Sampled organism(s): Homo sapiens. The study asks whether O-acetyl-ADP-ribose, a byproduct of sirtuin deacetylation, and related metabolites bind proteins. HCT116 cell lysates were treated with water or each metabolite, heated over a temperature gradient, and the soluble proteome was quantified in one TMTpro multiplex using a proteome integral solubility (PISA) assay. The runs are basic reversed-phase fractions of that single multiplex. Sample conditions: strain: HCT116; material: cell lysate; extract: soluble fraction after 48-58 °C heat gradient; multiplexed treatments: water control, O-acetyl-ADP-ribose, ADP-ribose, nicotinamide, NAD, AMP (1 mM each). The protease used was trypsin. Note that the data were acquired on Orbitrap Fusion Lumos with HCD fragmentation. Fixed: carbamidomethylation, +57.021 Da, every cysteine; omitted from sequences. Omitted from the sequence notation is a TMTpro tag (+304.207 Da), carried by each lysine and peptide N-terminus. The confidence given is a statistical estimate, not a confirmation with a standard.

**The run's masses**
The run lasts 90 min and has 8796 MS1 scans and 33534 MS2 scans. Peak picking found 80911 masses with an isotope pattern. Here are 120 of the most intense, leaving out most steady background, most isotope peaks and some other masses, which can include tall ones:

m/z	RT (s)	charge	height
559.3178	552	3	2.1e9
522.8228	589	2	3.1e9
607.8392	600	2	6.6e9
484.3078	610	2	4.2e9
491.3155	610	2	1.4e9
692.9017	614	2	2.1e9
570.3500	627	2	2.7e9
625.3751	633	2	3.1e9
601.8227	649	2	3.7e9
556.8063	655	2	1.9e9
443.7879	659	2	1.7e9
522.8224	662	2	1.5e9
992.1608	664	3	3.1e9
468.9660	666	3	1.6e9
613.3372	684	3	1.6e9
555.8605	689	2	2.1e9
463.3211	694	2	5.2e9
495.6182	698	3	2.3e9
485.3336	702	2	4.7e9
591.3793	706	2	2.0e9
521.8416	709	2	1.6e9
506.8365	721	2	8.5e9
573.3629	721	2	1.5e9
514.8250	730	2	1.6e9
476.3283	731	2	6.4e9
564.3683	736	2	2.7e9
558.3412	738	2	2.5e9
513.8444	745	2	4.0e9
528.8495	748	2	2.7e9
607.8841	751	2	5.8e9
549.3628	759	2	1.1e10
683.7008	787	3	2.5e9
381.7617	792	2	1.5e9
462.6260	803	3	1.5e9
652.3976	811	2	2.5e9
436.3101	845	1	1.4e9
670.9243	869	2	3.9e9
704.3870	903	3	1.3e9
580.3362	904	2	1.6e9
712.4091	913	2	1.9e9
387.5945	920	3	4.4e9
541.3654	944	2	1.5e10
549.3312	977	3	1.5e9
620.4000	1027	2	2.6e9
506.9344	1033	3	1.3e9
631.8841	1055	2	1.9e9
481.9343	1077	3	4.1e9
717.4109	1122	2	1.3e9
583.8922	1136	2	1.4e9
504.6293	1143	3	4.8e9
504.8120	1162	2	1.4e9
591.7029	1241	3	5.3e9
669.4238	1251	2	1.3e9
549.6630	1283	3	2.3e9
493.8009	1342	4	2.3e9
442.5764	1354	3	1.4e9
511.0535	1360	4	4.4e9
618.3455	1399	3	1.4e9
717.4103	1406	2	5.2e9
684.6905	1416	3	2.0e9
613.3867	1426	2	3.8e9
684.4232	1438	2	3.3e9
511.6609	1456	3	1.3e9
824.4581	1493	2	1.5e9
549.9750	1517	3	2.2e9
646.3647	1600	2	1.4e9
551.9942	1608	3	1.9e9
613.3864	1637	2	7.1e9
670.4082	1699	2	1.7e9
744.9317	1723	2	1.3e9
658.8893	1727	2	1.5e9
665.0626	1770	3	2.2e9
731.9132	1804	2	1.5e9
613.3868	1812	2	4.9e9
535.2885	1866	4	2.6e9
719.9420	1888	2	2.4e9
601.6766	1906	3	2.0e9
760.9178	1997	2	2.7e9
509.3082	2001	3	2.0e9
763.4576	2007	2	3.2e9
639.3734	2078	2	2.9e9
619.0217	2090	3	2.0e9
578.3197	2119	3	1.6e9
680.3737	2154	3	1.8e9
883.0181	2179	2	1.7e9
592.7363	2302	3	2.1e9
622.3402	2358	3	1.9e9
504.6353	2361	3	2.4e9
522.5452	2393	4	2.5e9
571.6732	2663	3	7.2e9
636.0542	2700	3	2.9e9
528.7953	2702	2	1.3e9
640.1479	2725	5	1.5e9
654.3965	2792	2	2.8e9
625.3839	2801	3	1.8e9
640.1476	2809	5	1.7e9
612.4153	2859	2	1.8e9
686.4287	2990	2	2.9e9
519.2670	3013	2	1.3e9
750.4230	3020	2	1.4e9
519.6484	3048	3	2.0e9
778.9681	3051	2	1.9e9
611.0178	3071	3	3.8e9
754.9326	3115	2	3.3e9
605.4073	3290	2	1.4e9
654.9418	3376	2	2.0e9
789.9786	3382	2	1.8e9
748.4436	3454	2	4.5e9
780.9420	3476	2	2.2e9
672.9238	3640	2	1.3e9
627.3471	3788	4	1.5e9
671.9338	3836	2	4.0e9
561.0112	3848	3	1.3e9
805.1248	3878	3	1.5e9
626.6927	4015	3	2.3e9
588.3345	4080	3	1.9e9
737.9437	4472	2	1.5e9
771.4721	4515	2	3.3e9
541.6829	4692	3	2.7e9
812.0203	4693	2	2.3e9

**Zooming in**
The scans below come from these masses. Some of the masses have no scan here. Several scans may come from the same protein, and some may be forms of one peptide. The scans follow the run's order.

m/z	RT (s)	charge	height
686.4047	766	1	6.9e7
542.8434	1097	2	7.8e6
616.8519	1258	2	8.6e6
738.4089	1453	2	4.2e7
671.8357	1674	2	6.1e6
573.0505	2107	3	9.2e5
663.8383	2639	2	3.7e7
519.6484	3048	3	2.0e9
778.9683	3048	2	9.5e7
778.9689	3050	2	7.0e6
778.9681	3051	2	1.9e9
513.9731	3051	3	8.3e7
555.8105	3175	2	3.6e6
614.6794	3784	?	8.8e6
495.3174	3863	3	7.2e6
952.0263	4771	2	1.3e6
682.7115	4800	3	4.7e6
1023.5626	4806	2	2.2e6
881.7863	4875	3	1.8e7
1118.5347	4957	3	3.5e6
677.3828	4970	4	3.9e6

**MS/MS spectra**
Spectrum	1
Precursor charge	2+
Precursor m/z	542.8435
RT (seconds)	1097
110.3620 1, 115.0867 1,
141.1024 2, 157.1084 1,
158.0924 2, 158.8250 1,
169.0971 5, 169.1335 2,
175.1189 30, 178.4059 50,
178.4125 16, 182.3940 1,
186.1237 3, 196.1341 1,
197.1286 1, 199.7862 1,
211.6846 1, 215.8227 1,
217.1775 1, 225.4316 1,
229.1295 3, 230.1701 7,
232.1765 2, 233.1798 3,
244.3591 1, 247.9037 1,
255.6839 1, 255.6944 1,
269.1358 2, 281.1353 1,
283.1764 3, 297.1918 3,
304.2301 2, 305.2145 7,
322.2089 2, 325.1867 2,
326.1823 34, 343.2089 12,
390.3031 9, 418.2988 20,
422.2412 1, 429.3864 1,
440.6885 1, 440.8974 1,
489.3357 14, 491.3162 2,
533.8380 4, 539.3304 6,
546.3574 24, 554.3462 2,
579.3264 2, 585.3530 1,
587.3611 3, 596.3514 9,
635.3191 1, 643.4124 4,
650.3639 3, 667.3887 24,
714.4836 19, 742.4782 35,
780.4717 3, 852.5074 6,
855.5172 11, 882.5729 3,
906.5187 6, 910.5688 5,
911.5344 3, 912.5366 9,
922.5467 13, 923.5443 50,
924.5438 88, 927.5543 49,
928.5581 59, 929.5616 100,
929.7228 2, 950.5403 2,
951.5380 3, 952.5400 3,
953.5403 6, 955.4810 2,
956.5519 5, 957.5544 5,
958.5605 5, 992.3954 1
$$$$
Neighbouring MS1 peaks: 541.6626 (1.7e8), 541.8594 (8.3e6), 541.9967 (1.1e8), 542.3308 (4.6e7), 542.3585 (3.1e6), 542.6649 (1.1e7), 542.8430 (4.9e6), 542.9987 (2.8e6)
Proposed peptide: LAGPVPAR
ID confidence: near certain
Ion assignments: 175.1189 = y1 | 343.2089 = y3 | 539.3304 = y5 | 596.3514 = y6 | 667.3887 = y7 | 418.2988 = b1 | 489.3357 = b2 | 546.3574 = b3 | 643.4124 = b4 | 742.4782 = b5 | 910.5688 = b7 | 157.1084 = y1-H2O | 158.0924 = y1-NH3 | 229.1295 = y2-NH3 | 326.1823 = y3-NH3 | 579.3264 = y6-NH3 | 650.3639 = y7-NH3 | 390.3031 = a1 | 714.4836 = a5 | 882.5729 = a7 | 533.8380 = precursor-H2O(2+) | 325.1867 = internal AGPV | 305.2145 = whole tag

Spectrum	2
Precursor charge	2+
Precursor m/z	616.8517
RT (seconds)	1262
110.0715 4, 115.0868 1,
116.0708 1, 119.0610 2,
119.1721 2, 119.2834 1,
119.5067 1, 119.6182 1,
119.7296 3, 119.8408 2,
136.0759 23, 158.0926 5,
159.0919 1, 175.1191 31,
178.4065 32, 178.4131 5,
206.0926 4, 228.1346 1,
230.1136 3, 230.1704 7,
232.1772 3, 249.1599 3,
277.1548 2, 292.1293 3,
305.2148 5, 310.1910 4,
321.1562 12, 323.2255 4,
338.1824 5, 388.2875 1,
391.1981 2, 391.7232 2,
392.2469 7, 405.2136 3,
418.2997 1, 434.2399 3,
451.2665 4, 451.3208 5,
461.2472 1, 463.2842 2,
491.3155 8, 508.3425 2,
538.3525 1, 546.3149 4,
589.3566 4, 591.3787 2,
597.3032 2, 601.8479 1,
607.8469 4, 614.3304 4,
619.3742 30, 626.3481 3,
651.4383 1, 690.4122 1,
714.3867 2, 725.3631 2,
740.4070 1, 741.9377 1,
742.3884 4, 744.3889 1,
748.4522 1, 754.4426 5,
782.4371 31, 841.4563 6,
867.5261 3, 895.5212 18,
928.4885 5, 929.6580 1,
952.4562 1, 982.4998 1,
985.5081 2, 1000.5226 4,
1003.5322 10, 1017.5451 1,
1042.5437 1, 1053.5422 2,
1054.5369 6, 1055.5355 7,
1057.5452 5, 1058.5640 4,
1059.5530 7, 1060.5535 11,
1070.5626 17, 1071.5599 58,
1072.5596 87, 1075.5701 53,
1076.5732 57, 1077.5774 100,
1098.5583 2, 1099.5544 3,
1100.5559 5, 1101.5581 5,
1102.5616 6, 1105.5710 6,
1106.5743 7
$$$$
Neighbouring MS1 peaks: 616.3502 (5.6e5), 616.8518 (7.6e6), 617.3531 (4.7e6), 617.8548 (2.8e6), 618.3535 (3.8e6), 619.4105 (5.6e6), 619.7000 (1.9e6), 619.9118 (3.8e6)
Proposed peptide: SVQYLYR
ID confidence: near certain
Ion assignments: 175.1191 = y1 | 338.1824 = y2 | 451.2665 = y3 | 614.3304 = y4 | 742.3884 = y5 | 841.4563 = y6 | 392.2469 = b1 | 491.3155 = b2 | 619.3742 = b3 | 782.4371 = b4 | 895.5212 = b5 | 158.0926 = y1-NH3 | 321.1562 = y2-NH3 | 434.2399 = y3-NH3 | 597.3032 = y4-NH3 | 725.3631 = y5-NH3 | 591.3787 = a3 | 754.4426 = a4 | 867.5261 = a5 | 607.8469 = precursor-H2O(2+) | 391.1981 = internal VQY | 405.2136 = internal QYL | 136.0759 = imm(Y) | 305.2148 = whole tag

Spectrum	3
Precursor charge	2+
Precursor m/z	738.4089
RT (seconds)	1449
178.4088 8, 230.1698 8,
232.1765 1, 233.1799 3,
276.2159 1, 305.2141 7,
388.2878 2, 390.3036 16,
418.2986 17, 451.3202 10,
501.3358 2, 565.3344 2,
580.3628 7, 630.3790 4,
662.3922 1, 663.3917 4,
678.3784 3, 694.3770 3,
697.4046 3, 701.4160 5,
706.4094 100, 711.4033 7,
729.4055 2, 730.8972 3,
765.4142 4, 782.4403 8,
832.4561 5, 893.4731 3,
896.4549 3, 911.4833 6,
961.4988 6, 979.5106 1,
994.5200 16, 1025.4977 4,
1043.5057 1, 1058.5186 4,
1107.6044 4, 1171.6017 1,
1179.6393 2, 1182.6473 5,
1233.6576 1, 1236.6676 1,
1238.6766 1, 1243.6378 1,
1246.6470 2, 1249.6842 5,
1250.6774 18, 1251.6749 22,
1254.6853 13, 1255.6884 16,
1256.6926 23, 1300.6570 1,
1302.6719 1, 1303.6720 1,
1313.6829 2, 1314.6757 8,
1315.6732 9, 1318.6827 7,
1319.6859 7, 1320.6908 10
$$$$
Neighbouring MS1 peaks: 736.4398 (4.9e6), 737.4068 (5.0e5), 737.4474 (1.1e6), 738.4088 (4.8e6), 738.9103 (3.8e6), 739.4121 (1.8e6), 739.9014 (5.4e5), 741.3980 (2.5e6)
Proposed peptide: IM(ox)EAMEK
ID confidence: near certain
Ion assignments: 451.3202 = y1 | 580.3628 = y2 | 711.4033 = y3 | 782.4403 = y4 | 911.4833 = y5 | 1058.5186 = y6 | 418.2986 = b1 | 565.3344 = b2 | 694.3770 = b3 | 765.4142 = b4 | 896.4549 = b5 | 1025.4977 = b6 | 893.4731 = y5-H2O | 994.5200 = y6-CH4SO | 501.3358 = b2-CH4SO | 630.3790 = b3-CH4SO | 701.4160 = b4-CH4SO | 832.4561 = b5-CH4SO | 961.4988 = b6-CH4SO | 390.3036 = a1 | 706.4094 = precursor-CH4SO(2+) | 729.4055 = precursor-H2O(2+) | 305.2141 = whole tag

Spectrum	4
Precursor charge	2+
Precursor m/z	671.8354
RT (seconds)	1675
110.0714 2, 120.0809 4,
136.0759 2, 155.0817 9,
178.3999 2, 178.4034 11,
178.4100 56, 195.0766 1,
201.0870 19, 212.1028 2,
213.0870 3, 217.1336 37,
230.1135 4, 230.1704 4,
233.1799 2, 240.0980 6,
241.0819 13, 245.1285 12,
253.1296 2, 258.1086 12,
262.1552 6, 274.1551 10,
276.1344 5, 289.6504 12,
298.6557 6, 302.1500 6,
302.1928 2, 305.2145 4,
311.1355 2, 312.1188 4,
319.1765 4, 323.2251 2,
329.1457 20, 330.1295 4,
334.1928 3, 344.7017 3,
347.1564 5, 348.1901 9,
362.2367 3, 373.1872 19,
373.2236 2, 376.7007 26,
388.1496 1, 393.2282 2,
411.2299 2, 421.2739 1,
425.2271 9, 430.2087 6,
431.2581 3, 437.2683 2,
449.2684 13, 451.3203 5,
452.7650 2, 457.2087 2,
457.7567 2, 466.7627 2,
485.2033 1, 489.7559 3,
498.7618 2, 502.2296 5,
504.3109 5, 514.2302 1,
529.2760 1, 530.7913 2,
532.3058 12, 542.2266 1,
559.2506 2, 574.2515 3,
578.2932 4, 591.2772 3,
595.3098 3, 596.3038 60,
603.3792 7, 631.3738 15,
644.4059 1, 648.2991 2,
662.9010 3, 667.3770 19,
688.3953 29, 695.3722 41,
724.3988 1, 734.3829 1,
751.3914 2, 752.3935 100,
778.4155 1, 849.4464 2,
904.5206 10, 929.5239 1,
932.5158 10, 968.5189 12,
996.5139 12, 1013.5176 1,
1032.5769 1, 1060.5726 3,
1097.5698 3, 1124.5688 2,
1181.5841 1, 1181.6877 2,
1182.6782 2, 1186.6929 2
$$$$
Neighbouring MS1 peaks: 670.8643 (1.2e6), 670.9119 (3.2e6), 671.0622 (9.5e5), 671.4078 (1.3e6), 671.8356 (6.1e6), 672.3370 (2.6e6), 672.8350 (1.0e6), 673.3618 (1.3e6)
Proposed peptide: GSM(ox)VGPFQEA
ID confidence: near certain
Ion assignments: 347.1564 = y3 | 591.2772 = y5 | 648.2991 = y6 | 362.2367 = b1 | 449.2684 = b2 | 596.3038 = b3 | 695.3722 = b4 | 752.3935 = b5 | 849.4464 = b6 | 996.5139 = b7 | 1124.5688 = b8 | 201.0870 = y2-H2O | 329.1457 = y3-H2O | 330.1295 = y3-NH3 | 574.2515 = y5-NH3 | 431.2581 = b2-H2O | 532.3058 = b3-CH4SO | 578.2932 = b3-H2O | 631.3738 = b4-CH4SO | 688.3953 = b5-CH4SO | 734.3829 = b5-H2O | 932.5158 = b7-CH4SO | 1060.5726 = b8-CH4SO | 421.2739 = a2 | 667.3770 = a4 | 724.3988 = a5 | 968.5189 = a7 | 302.1500 = internal GPF | 373.1872 = internal PFQ | 430.2087 = internal GPFQ | 502.2296 = internal PFQE | 120.0809 = imm(F) | 305.2145 = whole tag

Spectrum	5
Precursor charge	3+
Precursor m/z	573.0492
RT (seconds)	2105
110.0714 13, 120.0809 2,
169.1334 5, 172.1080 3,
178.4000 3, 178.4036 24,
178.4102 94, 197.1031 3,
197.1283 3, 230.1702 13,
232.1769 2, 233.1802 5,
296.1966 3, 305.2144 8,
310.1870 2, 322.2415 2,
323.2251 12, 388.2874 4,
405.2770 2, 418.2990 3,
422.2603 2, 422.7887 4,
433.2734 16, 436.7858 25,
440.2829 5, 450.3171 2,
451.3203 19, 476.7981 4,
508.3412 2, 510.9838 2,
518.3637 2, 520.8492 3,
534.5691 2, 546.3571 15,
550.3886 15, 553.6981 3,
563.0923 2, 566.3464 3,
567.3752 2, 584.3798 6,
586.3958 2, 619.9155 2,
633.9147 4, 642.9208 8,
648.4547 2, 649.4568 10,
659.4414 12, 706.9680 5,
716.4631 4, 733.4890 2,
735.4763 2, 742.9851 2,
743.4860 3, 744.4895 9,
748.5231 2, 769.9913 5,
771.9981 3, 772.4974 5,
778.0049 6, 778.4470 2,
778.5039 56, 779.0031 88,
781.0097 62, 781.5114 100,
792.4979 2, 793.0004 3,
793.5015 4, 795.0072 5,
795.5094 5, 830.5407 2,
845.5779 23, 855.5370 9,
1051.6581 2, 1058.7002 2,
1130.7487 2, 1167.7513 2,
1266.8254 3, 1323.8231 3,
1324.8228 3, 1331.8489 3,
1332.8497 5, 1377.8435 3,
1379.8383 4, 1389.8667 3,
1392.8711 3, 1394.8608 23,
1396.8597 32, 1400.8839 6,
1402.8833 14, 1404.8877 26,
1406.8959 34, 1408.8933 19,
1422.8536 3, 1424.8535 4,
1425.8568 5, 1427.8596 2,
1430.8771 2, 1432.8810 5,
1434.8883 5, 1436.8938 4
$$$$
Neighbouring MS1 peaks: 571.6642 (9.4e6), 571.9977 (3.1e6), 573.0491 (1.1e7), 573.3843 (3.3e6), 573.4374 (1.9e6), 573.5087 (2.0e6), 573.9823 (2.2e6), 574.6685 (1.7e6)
Proposed peptide: QIIGRPVVVK
ID confidence: near certain
Ion assignments: 451.3203 = y1 | 550.3886 = y2 | 649.4568 = y3 | 748.5231 = y4 | 845.5779 = y5 | 1058.7002 = y7 | 586.3958 = y8(2+) | 433.2734 = b1 | 546.3571 = b2 | 659.4414 = b3 | 716.4631 = b4 | 436.7858 = b5(2+) | 1167.7513 = b8 | 584.3798 = b8(2+) | 1266.8254 = b9 | 633.9147 = b9(2+) | 855.5370 = b5-NH3 | 476.7981 = b6-NH3(2+) | 1051.6581 = b7-NH3 | 405.2770 = a1 | 518.3637 = a2 | 567.3752 = precursor-NH3(3+) | 305.2144 = whole tag

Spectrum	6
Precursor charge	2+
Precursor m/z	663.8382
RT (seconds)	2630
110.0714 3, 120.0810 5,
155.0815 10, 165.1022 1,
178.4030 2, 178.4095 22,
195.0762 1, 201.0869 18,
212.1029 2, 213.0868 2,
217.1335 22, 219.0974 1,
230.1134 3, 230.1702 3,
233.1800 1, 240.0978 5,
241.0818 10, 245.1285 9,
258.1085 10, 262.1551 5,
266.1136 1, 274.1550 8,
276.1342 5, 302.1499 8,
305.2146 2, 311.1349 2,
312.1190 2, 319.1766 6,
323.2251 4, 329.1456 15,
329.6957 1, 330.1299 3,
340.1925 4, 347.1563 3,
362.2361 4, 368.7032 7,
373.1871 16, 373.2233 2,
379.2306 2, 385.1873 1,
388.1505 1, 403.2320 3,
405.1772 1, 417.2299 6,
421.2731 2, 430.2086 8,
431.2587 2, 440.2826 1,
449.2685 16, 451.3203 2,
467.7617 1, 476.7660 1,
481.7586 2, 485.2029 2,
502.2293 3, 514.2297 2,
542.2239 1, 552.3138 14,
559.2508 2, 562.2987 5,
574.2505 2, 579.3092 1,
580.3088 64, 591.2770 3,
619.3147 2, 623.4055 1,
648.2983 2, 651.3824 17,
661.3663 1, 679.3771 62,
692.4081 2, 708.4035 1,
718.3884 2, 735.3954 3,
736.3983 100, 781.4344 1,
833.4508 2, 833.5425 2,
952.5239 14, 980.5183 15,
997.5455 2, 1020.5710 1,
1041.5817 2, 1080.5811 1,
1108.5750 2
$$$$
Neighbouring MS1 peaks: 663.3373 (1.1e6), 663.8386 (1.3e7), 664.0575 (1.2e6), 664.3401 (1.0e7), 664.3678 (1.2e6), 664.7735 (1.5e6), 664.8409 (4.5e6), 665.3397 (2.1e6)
Relative to scan 4, this peptide measures about 15.99 Da lighter. The peaks in common include that scan's b1, b2, y3, y5 and y6. Moved by the same mass: that scan's b3 to 580.3088, b4 to 679.3771, b5 to 736.3983, b6 to 833.4508, b7 to 980.5183.
Proposed peptide: GSMVGPFQEA
ID confidence: near certain
Ion assignments: 219.0974 = y2 | 347.1563 = y3 | 591.2770 = y5 | 648.2983 = y6 | 362.2361 = b1 | 449.2685 = b2 | 580.3088 = b3 | 679.3771 = b4 | 736.3983 = b5 | 833.4508 = b6 | 980.5183 = b7 | 1108.5750 = b8 | 201.0869 = y2-H2O | 329.1456 = y3-H2O | 330.1299 = y3-NH3 | 574.2505 = y5-NH3 | 431.2587 = b2-H2O | 562.2987 = b3-H2O | 661.3663 = b4-H2O | 718.3884 = b5-H2O | 421.2731 = a2 | 552.3138 = a3 | 651.3824 = a4 | 708.4035 = a5 | 952.5239 = a7 | 1080.5811 = a8 | 155.0815 = internal GP | 217.1335 = internal PF-CO | 230.1134 = internal QE-CO | 240.0978 = internal QE-H2O | 245.1285 = internal PF | 258.1085 = internal QE | 276.1342 = internal FQ | 302.1499 = internal GPF | 373.1871 = internal PFQ | 385.1873 = internal MVGP | 405.1772 = internal FQE | 430.2086 = internal GPFQ | 502.2293 = internal PFQE | 120.0810 = imm(F) | 305.2146 = whole tag

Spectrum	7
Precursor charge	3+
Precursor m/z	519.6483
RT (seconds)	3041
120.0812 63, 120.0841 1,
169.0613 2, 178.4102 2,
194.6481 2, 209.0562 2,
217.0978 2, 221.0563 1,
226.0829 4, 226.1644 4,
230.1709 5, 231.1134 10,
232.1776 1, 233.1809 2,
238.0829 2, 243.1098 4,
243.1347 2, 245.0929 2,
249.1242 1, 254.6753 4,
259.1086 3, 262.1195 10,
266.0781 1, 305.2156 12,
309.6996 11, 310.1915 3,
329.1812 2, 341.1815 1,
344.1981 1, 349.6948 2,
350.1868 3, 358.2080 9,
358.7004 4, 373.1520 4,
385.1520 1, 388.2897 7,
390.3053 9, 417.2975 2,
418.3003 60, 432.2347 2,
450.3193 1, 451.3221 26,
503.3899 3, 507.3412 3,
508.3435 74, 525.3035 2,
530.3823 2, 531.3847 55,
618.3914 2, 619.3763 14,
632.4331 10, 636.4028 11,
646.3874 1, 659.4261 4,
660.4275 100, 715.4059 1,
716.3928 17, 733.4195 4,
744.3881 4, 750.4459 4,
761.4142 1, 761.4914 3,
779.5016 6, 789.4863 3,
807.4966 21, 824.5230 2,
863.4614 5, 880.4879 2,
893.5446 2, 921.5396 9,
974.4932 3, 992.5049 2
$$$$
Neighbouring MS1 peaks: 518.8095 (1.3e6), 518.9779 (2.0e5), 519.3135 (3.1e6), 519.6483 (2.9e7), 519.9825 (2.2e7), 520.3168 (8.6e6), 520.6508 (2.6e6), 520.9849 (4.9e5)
Proposed peptide: LLEFNQGK
ID confidence: near certain
Ion assignments: 451.3221 = y1 | 226.1644 = y1(2+) | 508.3435 = y2 | 254.6753 = y2(2+) | 636.4028 = y3 | 750.4459 = y4 | 418.3003 = b1 | 531.3847 = b2 | 660.4275 = b3 | 807.4966 = b4 | 921.5396 = b5 | 618.3914 = y3-H2O | 619.3763 = y3-NH3 | 310.1915 = y3-NH3(2+) | 733.4195 = y4-NH3 | 880.4879 = y5-NH3 | 789.4863 = b4-H2O | 390.3053 = a1 | 503.3899 = a2 | 632.4331 = a3 | 779.5016 = a4 | 893.5446 = a5 | 243.1098 = internal NQ | 243.1347 = internal LE | 262.1195 = internal FN | 120.0812 = imm(F) | 305.2156 = whole tag

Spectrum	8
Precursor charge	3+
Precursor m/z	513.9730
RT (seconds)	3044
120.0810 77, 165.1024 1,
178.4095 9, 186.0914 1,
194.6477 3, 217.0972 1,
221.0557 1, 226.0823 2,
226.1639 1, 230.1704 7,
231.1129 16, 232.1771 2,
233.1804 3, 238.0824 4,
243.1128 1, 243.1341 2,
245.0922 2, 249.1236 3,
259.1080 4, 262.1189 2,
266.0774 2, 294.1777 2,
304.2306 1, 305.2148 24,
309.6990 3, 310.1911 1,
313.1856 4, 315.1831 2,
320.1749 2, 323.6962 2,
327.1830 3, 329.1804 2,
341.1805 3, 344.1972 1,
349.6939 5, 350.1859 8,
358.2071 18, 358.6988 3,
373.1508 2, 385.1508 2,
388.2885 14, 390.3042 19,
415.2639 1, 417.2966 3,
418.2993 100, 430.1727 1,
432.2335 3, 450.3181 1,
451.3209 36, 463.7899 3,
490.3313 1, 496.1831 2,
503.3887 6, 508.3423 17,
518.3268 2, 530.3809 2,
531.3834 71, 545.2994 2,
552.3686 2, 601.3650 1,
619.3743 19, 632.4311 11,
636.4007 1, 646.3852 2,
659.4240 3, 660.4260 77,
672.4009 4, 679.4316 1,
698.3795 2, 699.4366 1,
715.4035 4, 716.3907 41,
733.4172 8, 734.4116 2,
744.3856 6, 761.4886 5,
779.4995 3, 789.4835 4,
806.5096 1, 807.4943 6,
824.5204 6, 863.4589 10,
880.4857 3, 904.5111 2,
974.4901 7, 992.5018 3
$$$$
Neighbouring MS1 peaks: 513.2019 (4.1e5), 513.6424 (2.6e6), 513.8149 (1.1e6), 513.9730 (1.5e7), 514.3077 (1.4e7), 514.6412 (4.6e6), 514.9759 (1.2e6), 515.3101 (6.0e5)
Relative to scan 7, this peptide measures about 17.03 Da lighter. Shared peaks include scan 7's b1, b2, b3, b4, y1, y1(2+), y2 and y3. Shifted by that mass: scan 7's b5 to 904.5111, y4 to 733.4172.
Proposed peptide: LLEFN(-nh3)QGK
ID confidence: likely
Runners-up: LLEFNQ(-nh3)GK (long shot)
Too few site-determining ions to place the modification firmly.
Ion assignments for the first candidate: 451.3209 = y1 | 226.1639 = y1(2+) | 508.3423 = y2 | 636.4007 = y3 | 733.4172 = y4 | 880.4857 = y5 | 418.2993 = b1 | 531.3834 = b2 | 660.4260 = b3 | 807.4943 = b4 | 904.5111 = b5 | 490.3313 = y2-H2O | 619.3743 = y3-NH3 | 310.1911 = y3-NH3(2+) | 715.4035 = y4-H2O | 716.3907 = y4-NH3 | 358.6988 = y4-NH3(2+) | 863.4589 = y5-NH3 | 432.2335 = y5-NH3(2+) | 992.5018 = y6-NH3 | 789.4835 = b4-H2O | 390.3042 = a1 | 503.3887 = a2 | 632.4311 = a3 | 779.4995 = a4 | 217.0972 = internal FN(-nh3)-CO | 226.0823 = internal N(-nh3)Q | 243.1341 = internal LE | 245.0922 = internal FN(-nh3) | 373.1508 = internal FN(-nh3)Q | 430.1727 = internal FN(-nh3)QG | 120.0810 = imm(F) | 305.2148 = whole tag

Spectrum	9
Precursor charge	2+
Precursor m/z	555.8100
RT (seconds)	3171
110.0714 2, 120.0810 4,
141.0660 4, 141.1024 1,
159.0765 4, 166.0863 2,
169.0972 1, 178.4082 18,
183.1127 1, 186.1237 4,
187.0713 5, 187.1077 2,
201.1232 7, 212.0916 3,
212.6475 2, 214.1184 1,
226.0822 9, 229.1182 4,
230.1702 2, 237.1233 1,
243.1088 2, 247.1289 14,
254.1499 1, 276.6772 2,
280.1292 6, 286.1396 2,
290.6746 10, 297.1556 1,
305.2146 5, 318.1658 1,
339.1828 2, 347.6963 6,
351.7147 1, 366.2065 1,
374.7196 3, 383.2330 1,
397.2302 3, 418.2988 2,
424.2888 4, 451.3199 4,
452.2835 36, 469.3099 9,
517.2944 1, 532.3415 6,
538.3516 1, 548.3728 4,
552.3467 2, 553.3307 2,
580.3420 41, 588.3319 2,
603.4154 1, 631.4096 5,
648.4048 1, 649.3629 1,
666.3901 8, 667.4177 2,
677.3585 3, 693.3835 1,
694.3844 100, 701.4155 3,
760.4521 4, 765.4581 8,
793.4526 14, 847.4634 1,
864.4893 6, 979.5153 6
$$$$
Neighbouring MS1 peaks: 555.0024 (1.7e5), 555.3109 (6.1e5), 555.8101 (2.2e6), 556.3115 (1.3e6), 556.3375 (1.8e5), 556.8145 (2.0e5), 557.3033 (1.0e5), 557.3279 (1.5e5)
Proposed peptide: FQNVADL
ID confidence: near certain
Ion assignments: 247.1289 = y2 | 318.1658 = y3 | 452.2835 = b1 | 580.3420 = b2 | 694.3844 = b3 | 793.4526 = b4 | 864.4893 = b5 | 979.5153 = b6 | 229.1182 = y2-H2O | 677.3585 = b3-NH3 | 847.4634 = b5-NH3 | 424.2888 = a1 | 552.3467 = a2 | 666.3901 = a3 | 765.4581 = a4 | 159.0765 = internal AD-CO | 186.1237 = internal NV-CO | 187.0713 = internal AD | 214.1184 = internal NV | 243.1088 = internal QN | 286.1396 = internal VAD | 120.0810 = imm(F) | 305.2146 = whole tag

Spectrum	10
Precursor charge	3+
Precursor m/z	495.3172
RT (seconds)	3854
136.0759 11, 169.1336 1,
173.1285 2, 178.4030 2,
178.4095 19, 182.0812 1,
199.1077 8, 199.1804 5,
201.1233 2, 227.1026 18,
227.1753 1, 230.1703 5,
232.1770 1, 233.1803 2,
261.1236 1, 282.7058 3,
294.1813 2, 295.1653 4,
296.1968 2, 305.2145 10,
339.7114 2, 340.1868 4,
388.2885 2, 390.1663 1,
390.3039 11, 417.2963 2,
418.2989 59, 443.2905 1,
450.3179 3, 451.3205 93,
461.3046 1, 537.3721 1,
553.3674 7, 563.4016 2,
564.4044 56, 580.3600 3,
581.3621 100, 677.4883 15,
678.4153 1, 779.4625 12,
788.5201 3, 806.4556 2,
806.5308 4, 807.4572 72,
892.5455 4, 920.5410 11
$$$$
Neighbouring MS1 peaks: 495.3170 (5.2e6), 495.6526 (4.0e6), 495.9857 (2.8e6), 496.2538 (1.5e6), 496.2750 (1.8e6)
Proposed peptide: IYPELLK
ID confidence: near certain
Ion assignments: 451.3205 = y1 | 564.4044 = y2 | 282.7058 = y2(2+) | 677.4883 = y3 | 806.5308 = y4 | 418.2989 = b1 | 581.3621 = b2 | 678.4153 = b3 | 807.4572 = b4 | 920.5410 = b5 | 788.5201 = y4-H2O | 443.2905 = y5-H2O(2+) | 390.3039 = a1 | 553.3674 = a2 | 779.4625 = a4 | 892.5455 = a5 | 199.1077 = internal PE-CO | 199.1804 = internal LL-CO | 227.1026 = internal PE | 227.1753 = internal LL | 261.1236 = internal YP | 340.1868 = internal PEL | 390.1663 = internal YPE | 136.0759 = imm(Y) | 305.2145 = whole tag

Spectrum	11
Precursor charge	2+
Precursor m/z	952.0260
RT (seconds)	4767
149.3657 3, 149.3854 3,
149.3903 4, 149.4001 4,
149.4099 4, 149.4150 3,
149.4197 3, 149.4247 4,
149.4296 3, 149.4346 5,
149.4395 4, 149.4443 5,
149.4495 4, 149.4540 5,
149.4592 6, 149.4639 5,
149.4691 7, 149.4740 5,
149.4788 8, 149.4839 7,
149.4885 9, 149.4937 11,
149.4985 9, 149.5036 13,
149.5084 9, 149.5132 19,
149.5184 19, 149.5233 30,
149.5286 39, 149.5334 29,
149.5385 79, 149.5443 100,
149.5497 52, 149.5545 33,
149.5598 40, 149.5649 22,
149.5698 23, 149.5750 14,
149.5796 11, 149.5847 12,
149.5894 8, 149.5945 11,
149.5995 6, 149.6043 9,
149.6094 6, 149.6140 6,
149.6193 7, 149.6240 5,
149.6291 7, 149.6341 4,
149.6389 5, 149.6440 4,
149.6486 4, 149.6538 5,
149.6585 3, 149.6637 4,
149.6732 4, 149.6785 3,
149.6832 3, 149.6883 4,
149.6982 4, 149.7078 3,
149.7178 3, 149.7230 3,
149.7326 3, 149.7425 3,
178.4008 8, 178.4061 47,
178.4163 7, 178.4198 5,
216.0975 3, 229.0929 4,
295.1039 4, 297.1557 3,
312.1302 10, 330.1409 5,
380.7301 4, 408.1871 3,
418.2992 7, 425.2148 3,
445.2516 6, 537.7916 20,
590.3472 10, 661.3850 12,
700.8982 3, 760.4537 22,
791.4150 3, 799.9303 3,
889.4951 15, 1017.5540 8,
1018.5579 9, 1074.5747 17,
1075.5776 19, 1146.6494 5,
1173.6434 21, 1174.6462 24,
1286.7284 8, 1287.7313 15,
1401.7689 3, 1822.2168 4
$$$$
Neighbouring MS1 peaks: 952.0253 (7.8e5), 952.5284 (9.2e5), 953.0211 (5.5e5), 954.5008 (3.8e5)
Proposed peptide: LGDAVEQGVINNTVLG
ID confidence: very likely
Ion assignments: 418.2992 = b1 | 590.3472 = b3 | 661.3850 = b4 | 760.4537 = b5 | 889.4951 = b6 | 1017.5540 = b7 | 1074.5747 = b8 | 1173.6434 = b9 | 1286.7284 = b10 | 1018.5579 = b7 isotope | 1075.5776 = b8 isotope | 1174.6462 = b9 isotope

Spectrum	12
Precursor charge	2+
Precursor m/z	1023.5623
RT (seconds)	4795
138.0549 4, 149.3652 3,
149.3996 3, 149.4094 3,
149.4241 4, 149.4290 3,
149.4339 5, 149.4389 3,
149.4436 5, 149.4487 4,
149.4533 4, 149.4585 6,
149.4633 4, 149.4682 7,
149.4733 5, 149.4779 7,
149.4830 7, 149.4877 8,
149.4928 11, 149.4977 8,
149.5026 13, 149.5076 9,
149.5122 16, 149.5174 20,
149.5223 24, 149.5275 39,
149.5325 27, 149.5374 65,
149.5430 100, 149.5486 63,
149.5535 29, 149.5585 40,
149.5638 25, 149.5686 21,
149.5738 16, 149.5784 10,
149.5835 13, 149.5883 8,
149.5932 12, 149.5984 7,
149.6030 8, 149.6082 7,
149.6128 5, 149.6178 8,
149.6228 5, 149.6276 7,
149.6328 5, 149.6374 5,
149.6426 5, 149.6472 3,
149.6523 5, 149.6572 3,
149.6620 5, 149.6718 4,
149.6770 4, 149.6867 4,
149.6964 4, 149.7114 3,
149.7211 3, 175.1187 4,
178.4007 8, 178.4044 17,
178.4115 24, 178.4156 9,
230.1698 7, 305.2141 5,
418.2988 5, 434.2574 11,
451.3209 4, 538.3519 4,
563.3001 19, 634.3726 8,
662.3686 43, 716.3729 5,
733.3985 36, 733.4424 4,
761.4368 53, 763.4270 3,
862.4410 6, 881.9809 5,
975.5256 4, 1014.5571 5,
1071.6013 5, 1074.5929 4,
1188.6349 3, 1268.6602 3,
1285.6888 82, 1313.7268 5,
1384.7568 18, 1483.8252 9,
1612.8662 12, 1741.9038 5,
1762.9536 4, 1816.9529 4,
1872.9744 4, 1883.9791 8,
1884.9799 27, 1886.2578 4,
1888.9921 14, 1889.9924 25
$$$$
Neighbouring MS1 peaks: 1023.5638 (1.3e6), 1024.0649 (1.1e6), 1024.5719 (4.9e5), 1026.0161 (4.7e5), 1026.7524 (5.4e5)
Proposed peptide: EEVVPNVIEPSFGLGR
ID confidence: near certain
Ion assignments: 175.1187 = y1 | 733.3985 = y7 | 862.4410 = y8 | 975.5256 = y9 | 1074.5929 = y10 | 1188.6349 = y11 | 1285.6888 = y12 | 1384.7568 = y13 | 1483.8252 = y14 | 1612.8662 = y15 | 434.2574 = b1 | 563.3001 = b2 | 662.3686 = b3 | 761.4368 = b4 | 1071.6013 = b7 | 1313.7268 = b9 | 716.3729 = y7-NH3 | 1268.6602 = y12-NH3 | 634.3726 = a3 | 733.4424 = a4 | 1014.5571 = precursor-H2O(2+) | 305.2141 = whole tag

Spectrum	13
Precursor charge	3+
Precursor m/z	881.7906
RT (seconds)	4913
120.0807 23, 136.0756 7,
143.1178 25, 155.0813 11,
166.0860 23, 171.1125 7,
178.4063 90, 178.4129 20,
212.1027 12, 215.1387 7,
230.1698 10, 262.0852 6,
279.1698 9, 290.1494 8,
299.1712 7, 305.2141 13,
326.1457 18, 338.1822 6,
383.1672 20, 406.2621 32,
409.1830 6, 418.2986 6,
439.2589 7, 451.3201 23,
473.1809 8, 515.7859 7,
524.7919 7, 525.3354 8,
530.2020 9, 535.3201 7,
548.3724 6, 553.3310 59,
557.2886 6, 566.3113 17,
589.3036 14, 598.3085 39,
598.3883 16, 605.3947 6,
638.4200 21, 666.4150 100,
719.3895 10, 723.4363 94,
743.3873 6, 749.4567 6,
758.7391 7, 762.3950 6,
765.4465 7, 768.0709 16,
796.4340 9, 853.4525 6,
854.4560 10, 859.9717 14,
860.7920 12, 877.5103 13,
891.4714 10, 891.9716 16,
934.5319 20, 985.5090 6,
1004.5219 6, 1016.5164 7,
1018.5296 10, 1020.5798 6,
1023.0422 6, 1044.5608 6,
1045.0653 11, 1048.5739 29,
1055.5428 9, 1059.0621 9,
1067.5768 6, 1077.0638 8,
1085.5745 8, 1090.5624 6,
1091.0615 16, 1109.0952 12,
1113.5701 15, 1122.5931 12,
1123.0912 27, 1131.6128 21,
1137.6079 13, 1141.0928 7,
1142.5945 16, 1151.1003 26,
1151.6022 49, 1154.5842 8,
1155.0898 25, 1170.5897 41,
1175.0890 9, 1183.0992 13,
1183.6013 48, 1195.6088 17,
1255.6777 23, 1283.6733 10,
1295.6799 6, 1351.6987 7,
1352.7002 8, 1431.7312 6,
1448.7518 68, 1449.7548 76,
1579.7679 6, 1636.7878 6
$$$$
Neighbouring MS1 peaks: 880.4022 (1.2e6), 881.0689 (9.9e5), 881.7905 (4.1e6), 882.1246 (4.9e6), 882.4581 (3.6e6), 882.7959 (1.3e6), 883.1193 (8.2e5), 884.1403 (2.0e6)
Proposed peptide: TFIGPGGNM(ox)PGYLRPETAQGIF
ID confidence: near certain
Ion assignments: 166.0860 = y1 | 279.1698 = y2 | 1018.5296 = y9 | 1131.6128 = y10 | 566.3113 = y10(2+) | 1351.6987 = y12 | 1448.7518 = y13 | 406.2621 = b1 | 553.3310 = b2 | 666.4150 = b3 | 723.4363 = b4 | 877.5103 = b6 | 934.5319 = b7 | 1048.5739 = b8 | 1195.6088 = b9 | 891.4714 = b14(2+) | 1004.5219 = b16(2+) | 1090.5624 = b18(2+) | 1154.5842 = b19(2+) | 1183.0992 = b20(2+) | 1431.7312 = y13-NH3 | 535.3201 = b2-H2O | 525.3354 = a2 | 638.4200 = a3 | 1020.5798 = a8 | 212.1027 = internal GPG | 299.1712 = internal QGI | 326.1457 = internal PGGN | 473.1809 = internal PGGNM(ox) | 120.0807 = imm(F) | 136.0756 = imm(Y) | 305.2141 = whole tag | 891.9716 = b14(2+) isotope | 1091.0615 = b18(2+) isotope | 1352.7002 = y12 isotope | 1449.7548 = y13 isotope

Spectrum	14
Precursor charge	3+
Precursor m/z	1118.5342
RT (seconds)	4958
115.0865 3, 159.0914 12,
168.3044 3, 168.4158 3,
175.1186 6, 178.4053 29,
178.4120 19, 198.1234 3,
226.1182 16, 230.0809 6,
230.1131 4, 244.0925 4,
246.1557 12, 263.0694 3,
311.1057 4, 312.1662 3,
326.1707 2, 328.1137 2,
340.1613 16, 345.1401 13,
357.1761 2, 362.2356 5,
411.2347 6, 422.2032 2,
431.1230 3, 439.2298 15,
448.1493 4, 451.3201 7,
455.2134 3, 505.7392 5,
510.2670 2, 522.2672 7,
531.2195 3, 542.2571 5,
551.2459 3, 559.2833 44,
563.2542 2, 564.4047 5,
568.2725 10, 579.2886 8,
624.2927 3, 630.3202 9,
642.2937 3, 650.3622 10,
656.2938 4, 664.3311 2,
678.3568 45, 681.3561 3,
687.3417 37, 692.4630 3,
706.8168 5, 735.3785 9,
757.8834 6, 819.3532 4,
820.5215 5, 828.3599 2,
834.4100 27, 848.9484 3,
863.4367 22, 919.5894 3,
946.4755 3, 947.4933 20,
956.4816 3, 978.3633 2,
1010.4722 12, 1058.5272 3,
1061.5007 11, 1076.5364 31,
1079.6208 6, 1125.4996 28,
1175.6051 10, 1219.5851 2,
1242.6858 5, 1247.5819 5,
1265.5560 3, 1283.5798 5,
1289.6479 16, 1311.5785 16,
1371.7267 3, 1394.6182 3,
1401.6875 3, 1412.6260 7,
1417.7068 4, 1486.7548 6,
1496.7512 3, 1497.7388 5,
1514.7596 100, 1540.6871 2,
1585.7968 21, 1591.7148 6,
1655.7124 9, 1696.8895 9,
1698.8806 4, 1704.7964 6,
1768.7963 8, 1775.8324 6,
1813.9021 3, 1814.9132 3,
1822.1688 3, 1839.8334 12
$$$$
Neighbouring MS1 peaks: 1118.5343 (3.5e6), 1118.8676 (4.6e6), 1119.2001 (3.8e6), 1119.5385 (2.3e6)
Proposed peptide: GCGVGQM(ox)DWTQDLAPQNVELFGAPSEAR
ID confidence: near certain
Ion assignments: 175.1186 = y1 | 246.1557 = y2 | 559.2833 = y5 | 630.3202 = y6 | 687.3417 = y7 | 834.4100 = y8 | 947.4933 = y9 | 1076.5364 = y10 | 1175.6051 = y11 | 1289.6479 = y12 | 1417.7068 = y13 | 1514.7596 = y14 | 757.8834 = y14(2+) | 1585.7968 = y15 | 1698.8806 = y16 | 1813.9021 = y17 | 362.2356 = b1 | 522.2672 = b2 | 579.2886 = b3 | 678.3568 = b4 | 735.3785 = b5 | 863.4367 = b6 | 1010.4722 = b7 | 1125.4996 = b8 | 1311.5785 = b9 | 1412.6260 = b10 | 1540.6871 = b11 | 1655.7124 = b12 | 1768.7963 = b13 | 1839.8334 = b14 | 542.2571 = y5-NH3 | 1058.5272 = y10-H2O | 1496.7512 = y14-H2O | 1497.7388 = y14-NH3 | 946.4755 = b7-CH4SO | 1061.5007 = b8-CH4SO | 1247.5819 = b9-CH4SO | 1394.6182 = b10-H2O | 1591.7148 = b12-CH4SO | 1704.7964 = b13-CH4SO | 1775.8324 = b14-CH4SO | 650.3622 = a4 | 1283.5798 = a9 | 198.1234 = internal PQ-CO | 226.1182 = internal PQ | 230.1131 = internal TQ | 244.0925 = internal QD | 263.0694 = internal M(ox)D | 340.1613 = internal PQN | 345.1401 = internal TQD | 357.1761 = internal QDL | 439.2298 = internal PQNV | 448.1493 = internal GQM(ox)D | 531.2195 = internal DWTQ | 568.2725 = internal PQNVE | 681.3561 = internal PQNVEL | 159.0914 = imm(W) | 1814.9132 = y17 isotope

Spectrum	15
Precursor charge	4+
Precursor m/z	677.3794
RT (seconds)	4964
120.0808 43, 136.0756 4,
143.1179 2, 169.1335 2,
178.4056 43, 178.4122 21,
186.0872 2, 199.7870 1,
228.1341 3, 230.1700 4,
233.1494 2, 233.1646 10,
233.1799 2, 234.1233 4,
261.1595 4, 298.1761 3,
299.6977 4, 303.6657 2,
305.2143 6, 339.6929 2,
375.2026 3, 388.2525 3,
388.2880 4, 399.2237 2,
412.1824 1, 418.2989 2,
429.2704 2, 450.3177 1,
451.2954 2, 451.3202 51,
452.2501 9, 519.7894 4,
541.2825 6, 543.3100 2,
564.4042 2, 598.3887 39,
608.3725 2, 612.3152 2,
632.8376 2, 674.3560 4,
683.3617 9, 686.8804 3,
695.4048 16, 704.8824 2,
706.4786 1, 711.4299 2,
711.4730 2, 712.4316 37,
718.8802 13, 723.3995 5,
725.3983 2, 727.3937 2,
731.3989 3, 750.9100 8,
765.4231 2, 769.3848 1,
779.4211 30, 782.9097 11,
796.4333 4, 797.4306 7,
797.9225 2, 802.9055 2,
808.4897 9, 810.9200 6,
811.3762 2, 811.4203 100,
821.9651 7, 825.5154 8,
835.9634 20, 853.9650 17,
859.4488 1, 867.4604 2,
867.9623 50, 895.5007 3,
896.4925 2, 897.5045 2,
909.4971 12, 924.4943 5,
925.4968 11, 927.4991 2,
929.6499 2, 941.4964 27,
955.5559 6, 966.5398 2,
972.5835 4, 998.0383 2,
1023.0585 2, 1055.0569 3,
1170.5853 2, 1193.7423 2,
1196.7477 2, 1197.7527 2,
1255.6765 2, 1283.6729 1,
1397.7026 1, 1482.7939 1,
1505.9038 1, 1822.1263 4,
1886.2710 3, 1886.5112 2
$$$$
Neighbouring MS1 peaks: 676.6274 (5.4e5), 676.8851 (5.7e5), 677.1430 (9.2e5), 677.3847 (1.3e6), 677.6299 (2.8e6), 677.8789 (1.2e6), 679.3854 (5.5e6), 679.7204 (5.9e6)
Proposed peptide: M(ox)PGYLRPETAQGIFLNFK
ID confidence: near certain
Ion assignments: 451.3202 = y1 | 598.3887 = y2 | 299.6977 = y2(2+) | 712.4316 = y3 | 825.5154 = y4 | 972.5835 = y5 | 452.2501 = b1 | 769.3848 = b4 | 519.7894 = b6(2+) | 632.8376 = b8(2+) | 683.3617 = b9(2+) | 718.8802 = b10(2+) | 782.9097 = b11(2+) | 811.4203 = b12(2+) | 867.9623 = b13(2+) | 941.4964 = b14(2+) | 998.0383 = b15(2+) | 1055.0569 = b16(2+) | 695.4048 = y3-NH3 | 808.4897 = y4-NH3 | 955.5559 = y5-NH3 | 674.3560 = b9-H2O(2+) | 802.9055 = b12-NH3(2+) | 859.4488 = b13-NH3(2+) | 186.0872 = internal QG | 228.1341 = internal LN | 233.1646 = internal IF-CO | 261.1595 = internal IF | 375.2026 = internal FLN | 120.0808 = imm(F) | 136.0756 = imm(Y) | 305.2143 = whole tag

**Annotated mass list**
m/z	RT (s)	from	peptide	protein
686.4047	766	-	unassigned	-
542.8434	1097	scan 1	LAGPVPAR	DNAAF5
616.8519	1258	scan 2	SVQYLYR	DNAAF5
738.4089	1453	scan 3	IM(ox)EAMEK	PIN4
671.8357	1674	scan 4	GSM(ox)VGPFQEA	PIN4
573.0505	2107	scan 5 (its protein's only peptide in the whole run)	QIIGRPVVVK	LSM6 (rests on one peptide)
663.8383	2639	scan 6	GSMVGPFQEA	PIN4
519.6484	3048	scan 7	LLEFNQGK	GARS1
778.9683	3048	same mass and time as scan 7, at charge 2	LLEFNQGK	GARS1
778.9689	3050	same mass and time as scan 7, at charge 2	LLEFNQGK	GARS1
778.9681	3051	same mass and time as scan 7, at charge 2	LLEFNQGK	GARS1
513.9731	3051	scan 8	LLEFN(-nh3)QGK (uncertain)	GARS1, if the peptide is right
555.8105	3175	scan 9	FQNVADL	GARS1
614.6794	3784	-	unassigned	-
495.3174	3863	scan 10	IYPELLK	DNAAF5
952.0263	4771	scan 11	LGDAVEQGVINNTVLG	GARS1
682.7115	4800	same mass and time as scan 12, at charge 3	EEVVPNVIEPSFGLGR	GARS1
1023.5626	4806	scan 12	EEVVPNVIEPSFGLGR	GARS1
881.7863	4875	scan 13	TFIGPGGNM(ox)PGYLRPETAQGIF	GARS1
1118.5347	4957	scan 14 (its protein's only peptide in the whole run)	GCGVGQM(ox)DWTQDLAPQNVELFGAPSEAR	TNKS1BP1 (rests on one peptide)
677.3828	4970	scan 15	M(ox)PGYLRPETAQGIFLNFK	GARS1

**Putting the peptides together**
- Scans 1, 2 and 10: 3 peptides of Dynein axonemal assembly factor 5 (DNAAF5, Q86Y56). These scans cover residues 125-132, 744-750 and 786-792 of its 855 residues.
- Scans 3, 4 and 6: 2 peptides of Peptidyl-prolyl cis-trans isomerase NIMA-interacting 4 (PIN4, Q9Y237). These scans cover residues 51-57 and 88-97 of its 131 residues.
- Scans 7, 9, 11, 12, 13 and 15: 6 peptides of Glycine--tRNA ligase (GARS1, P41250). These scans cover residues 284-309, 311-318, 365-371, 392-407 and 568-583 of its 739 residues. Scan 8 may belong here too.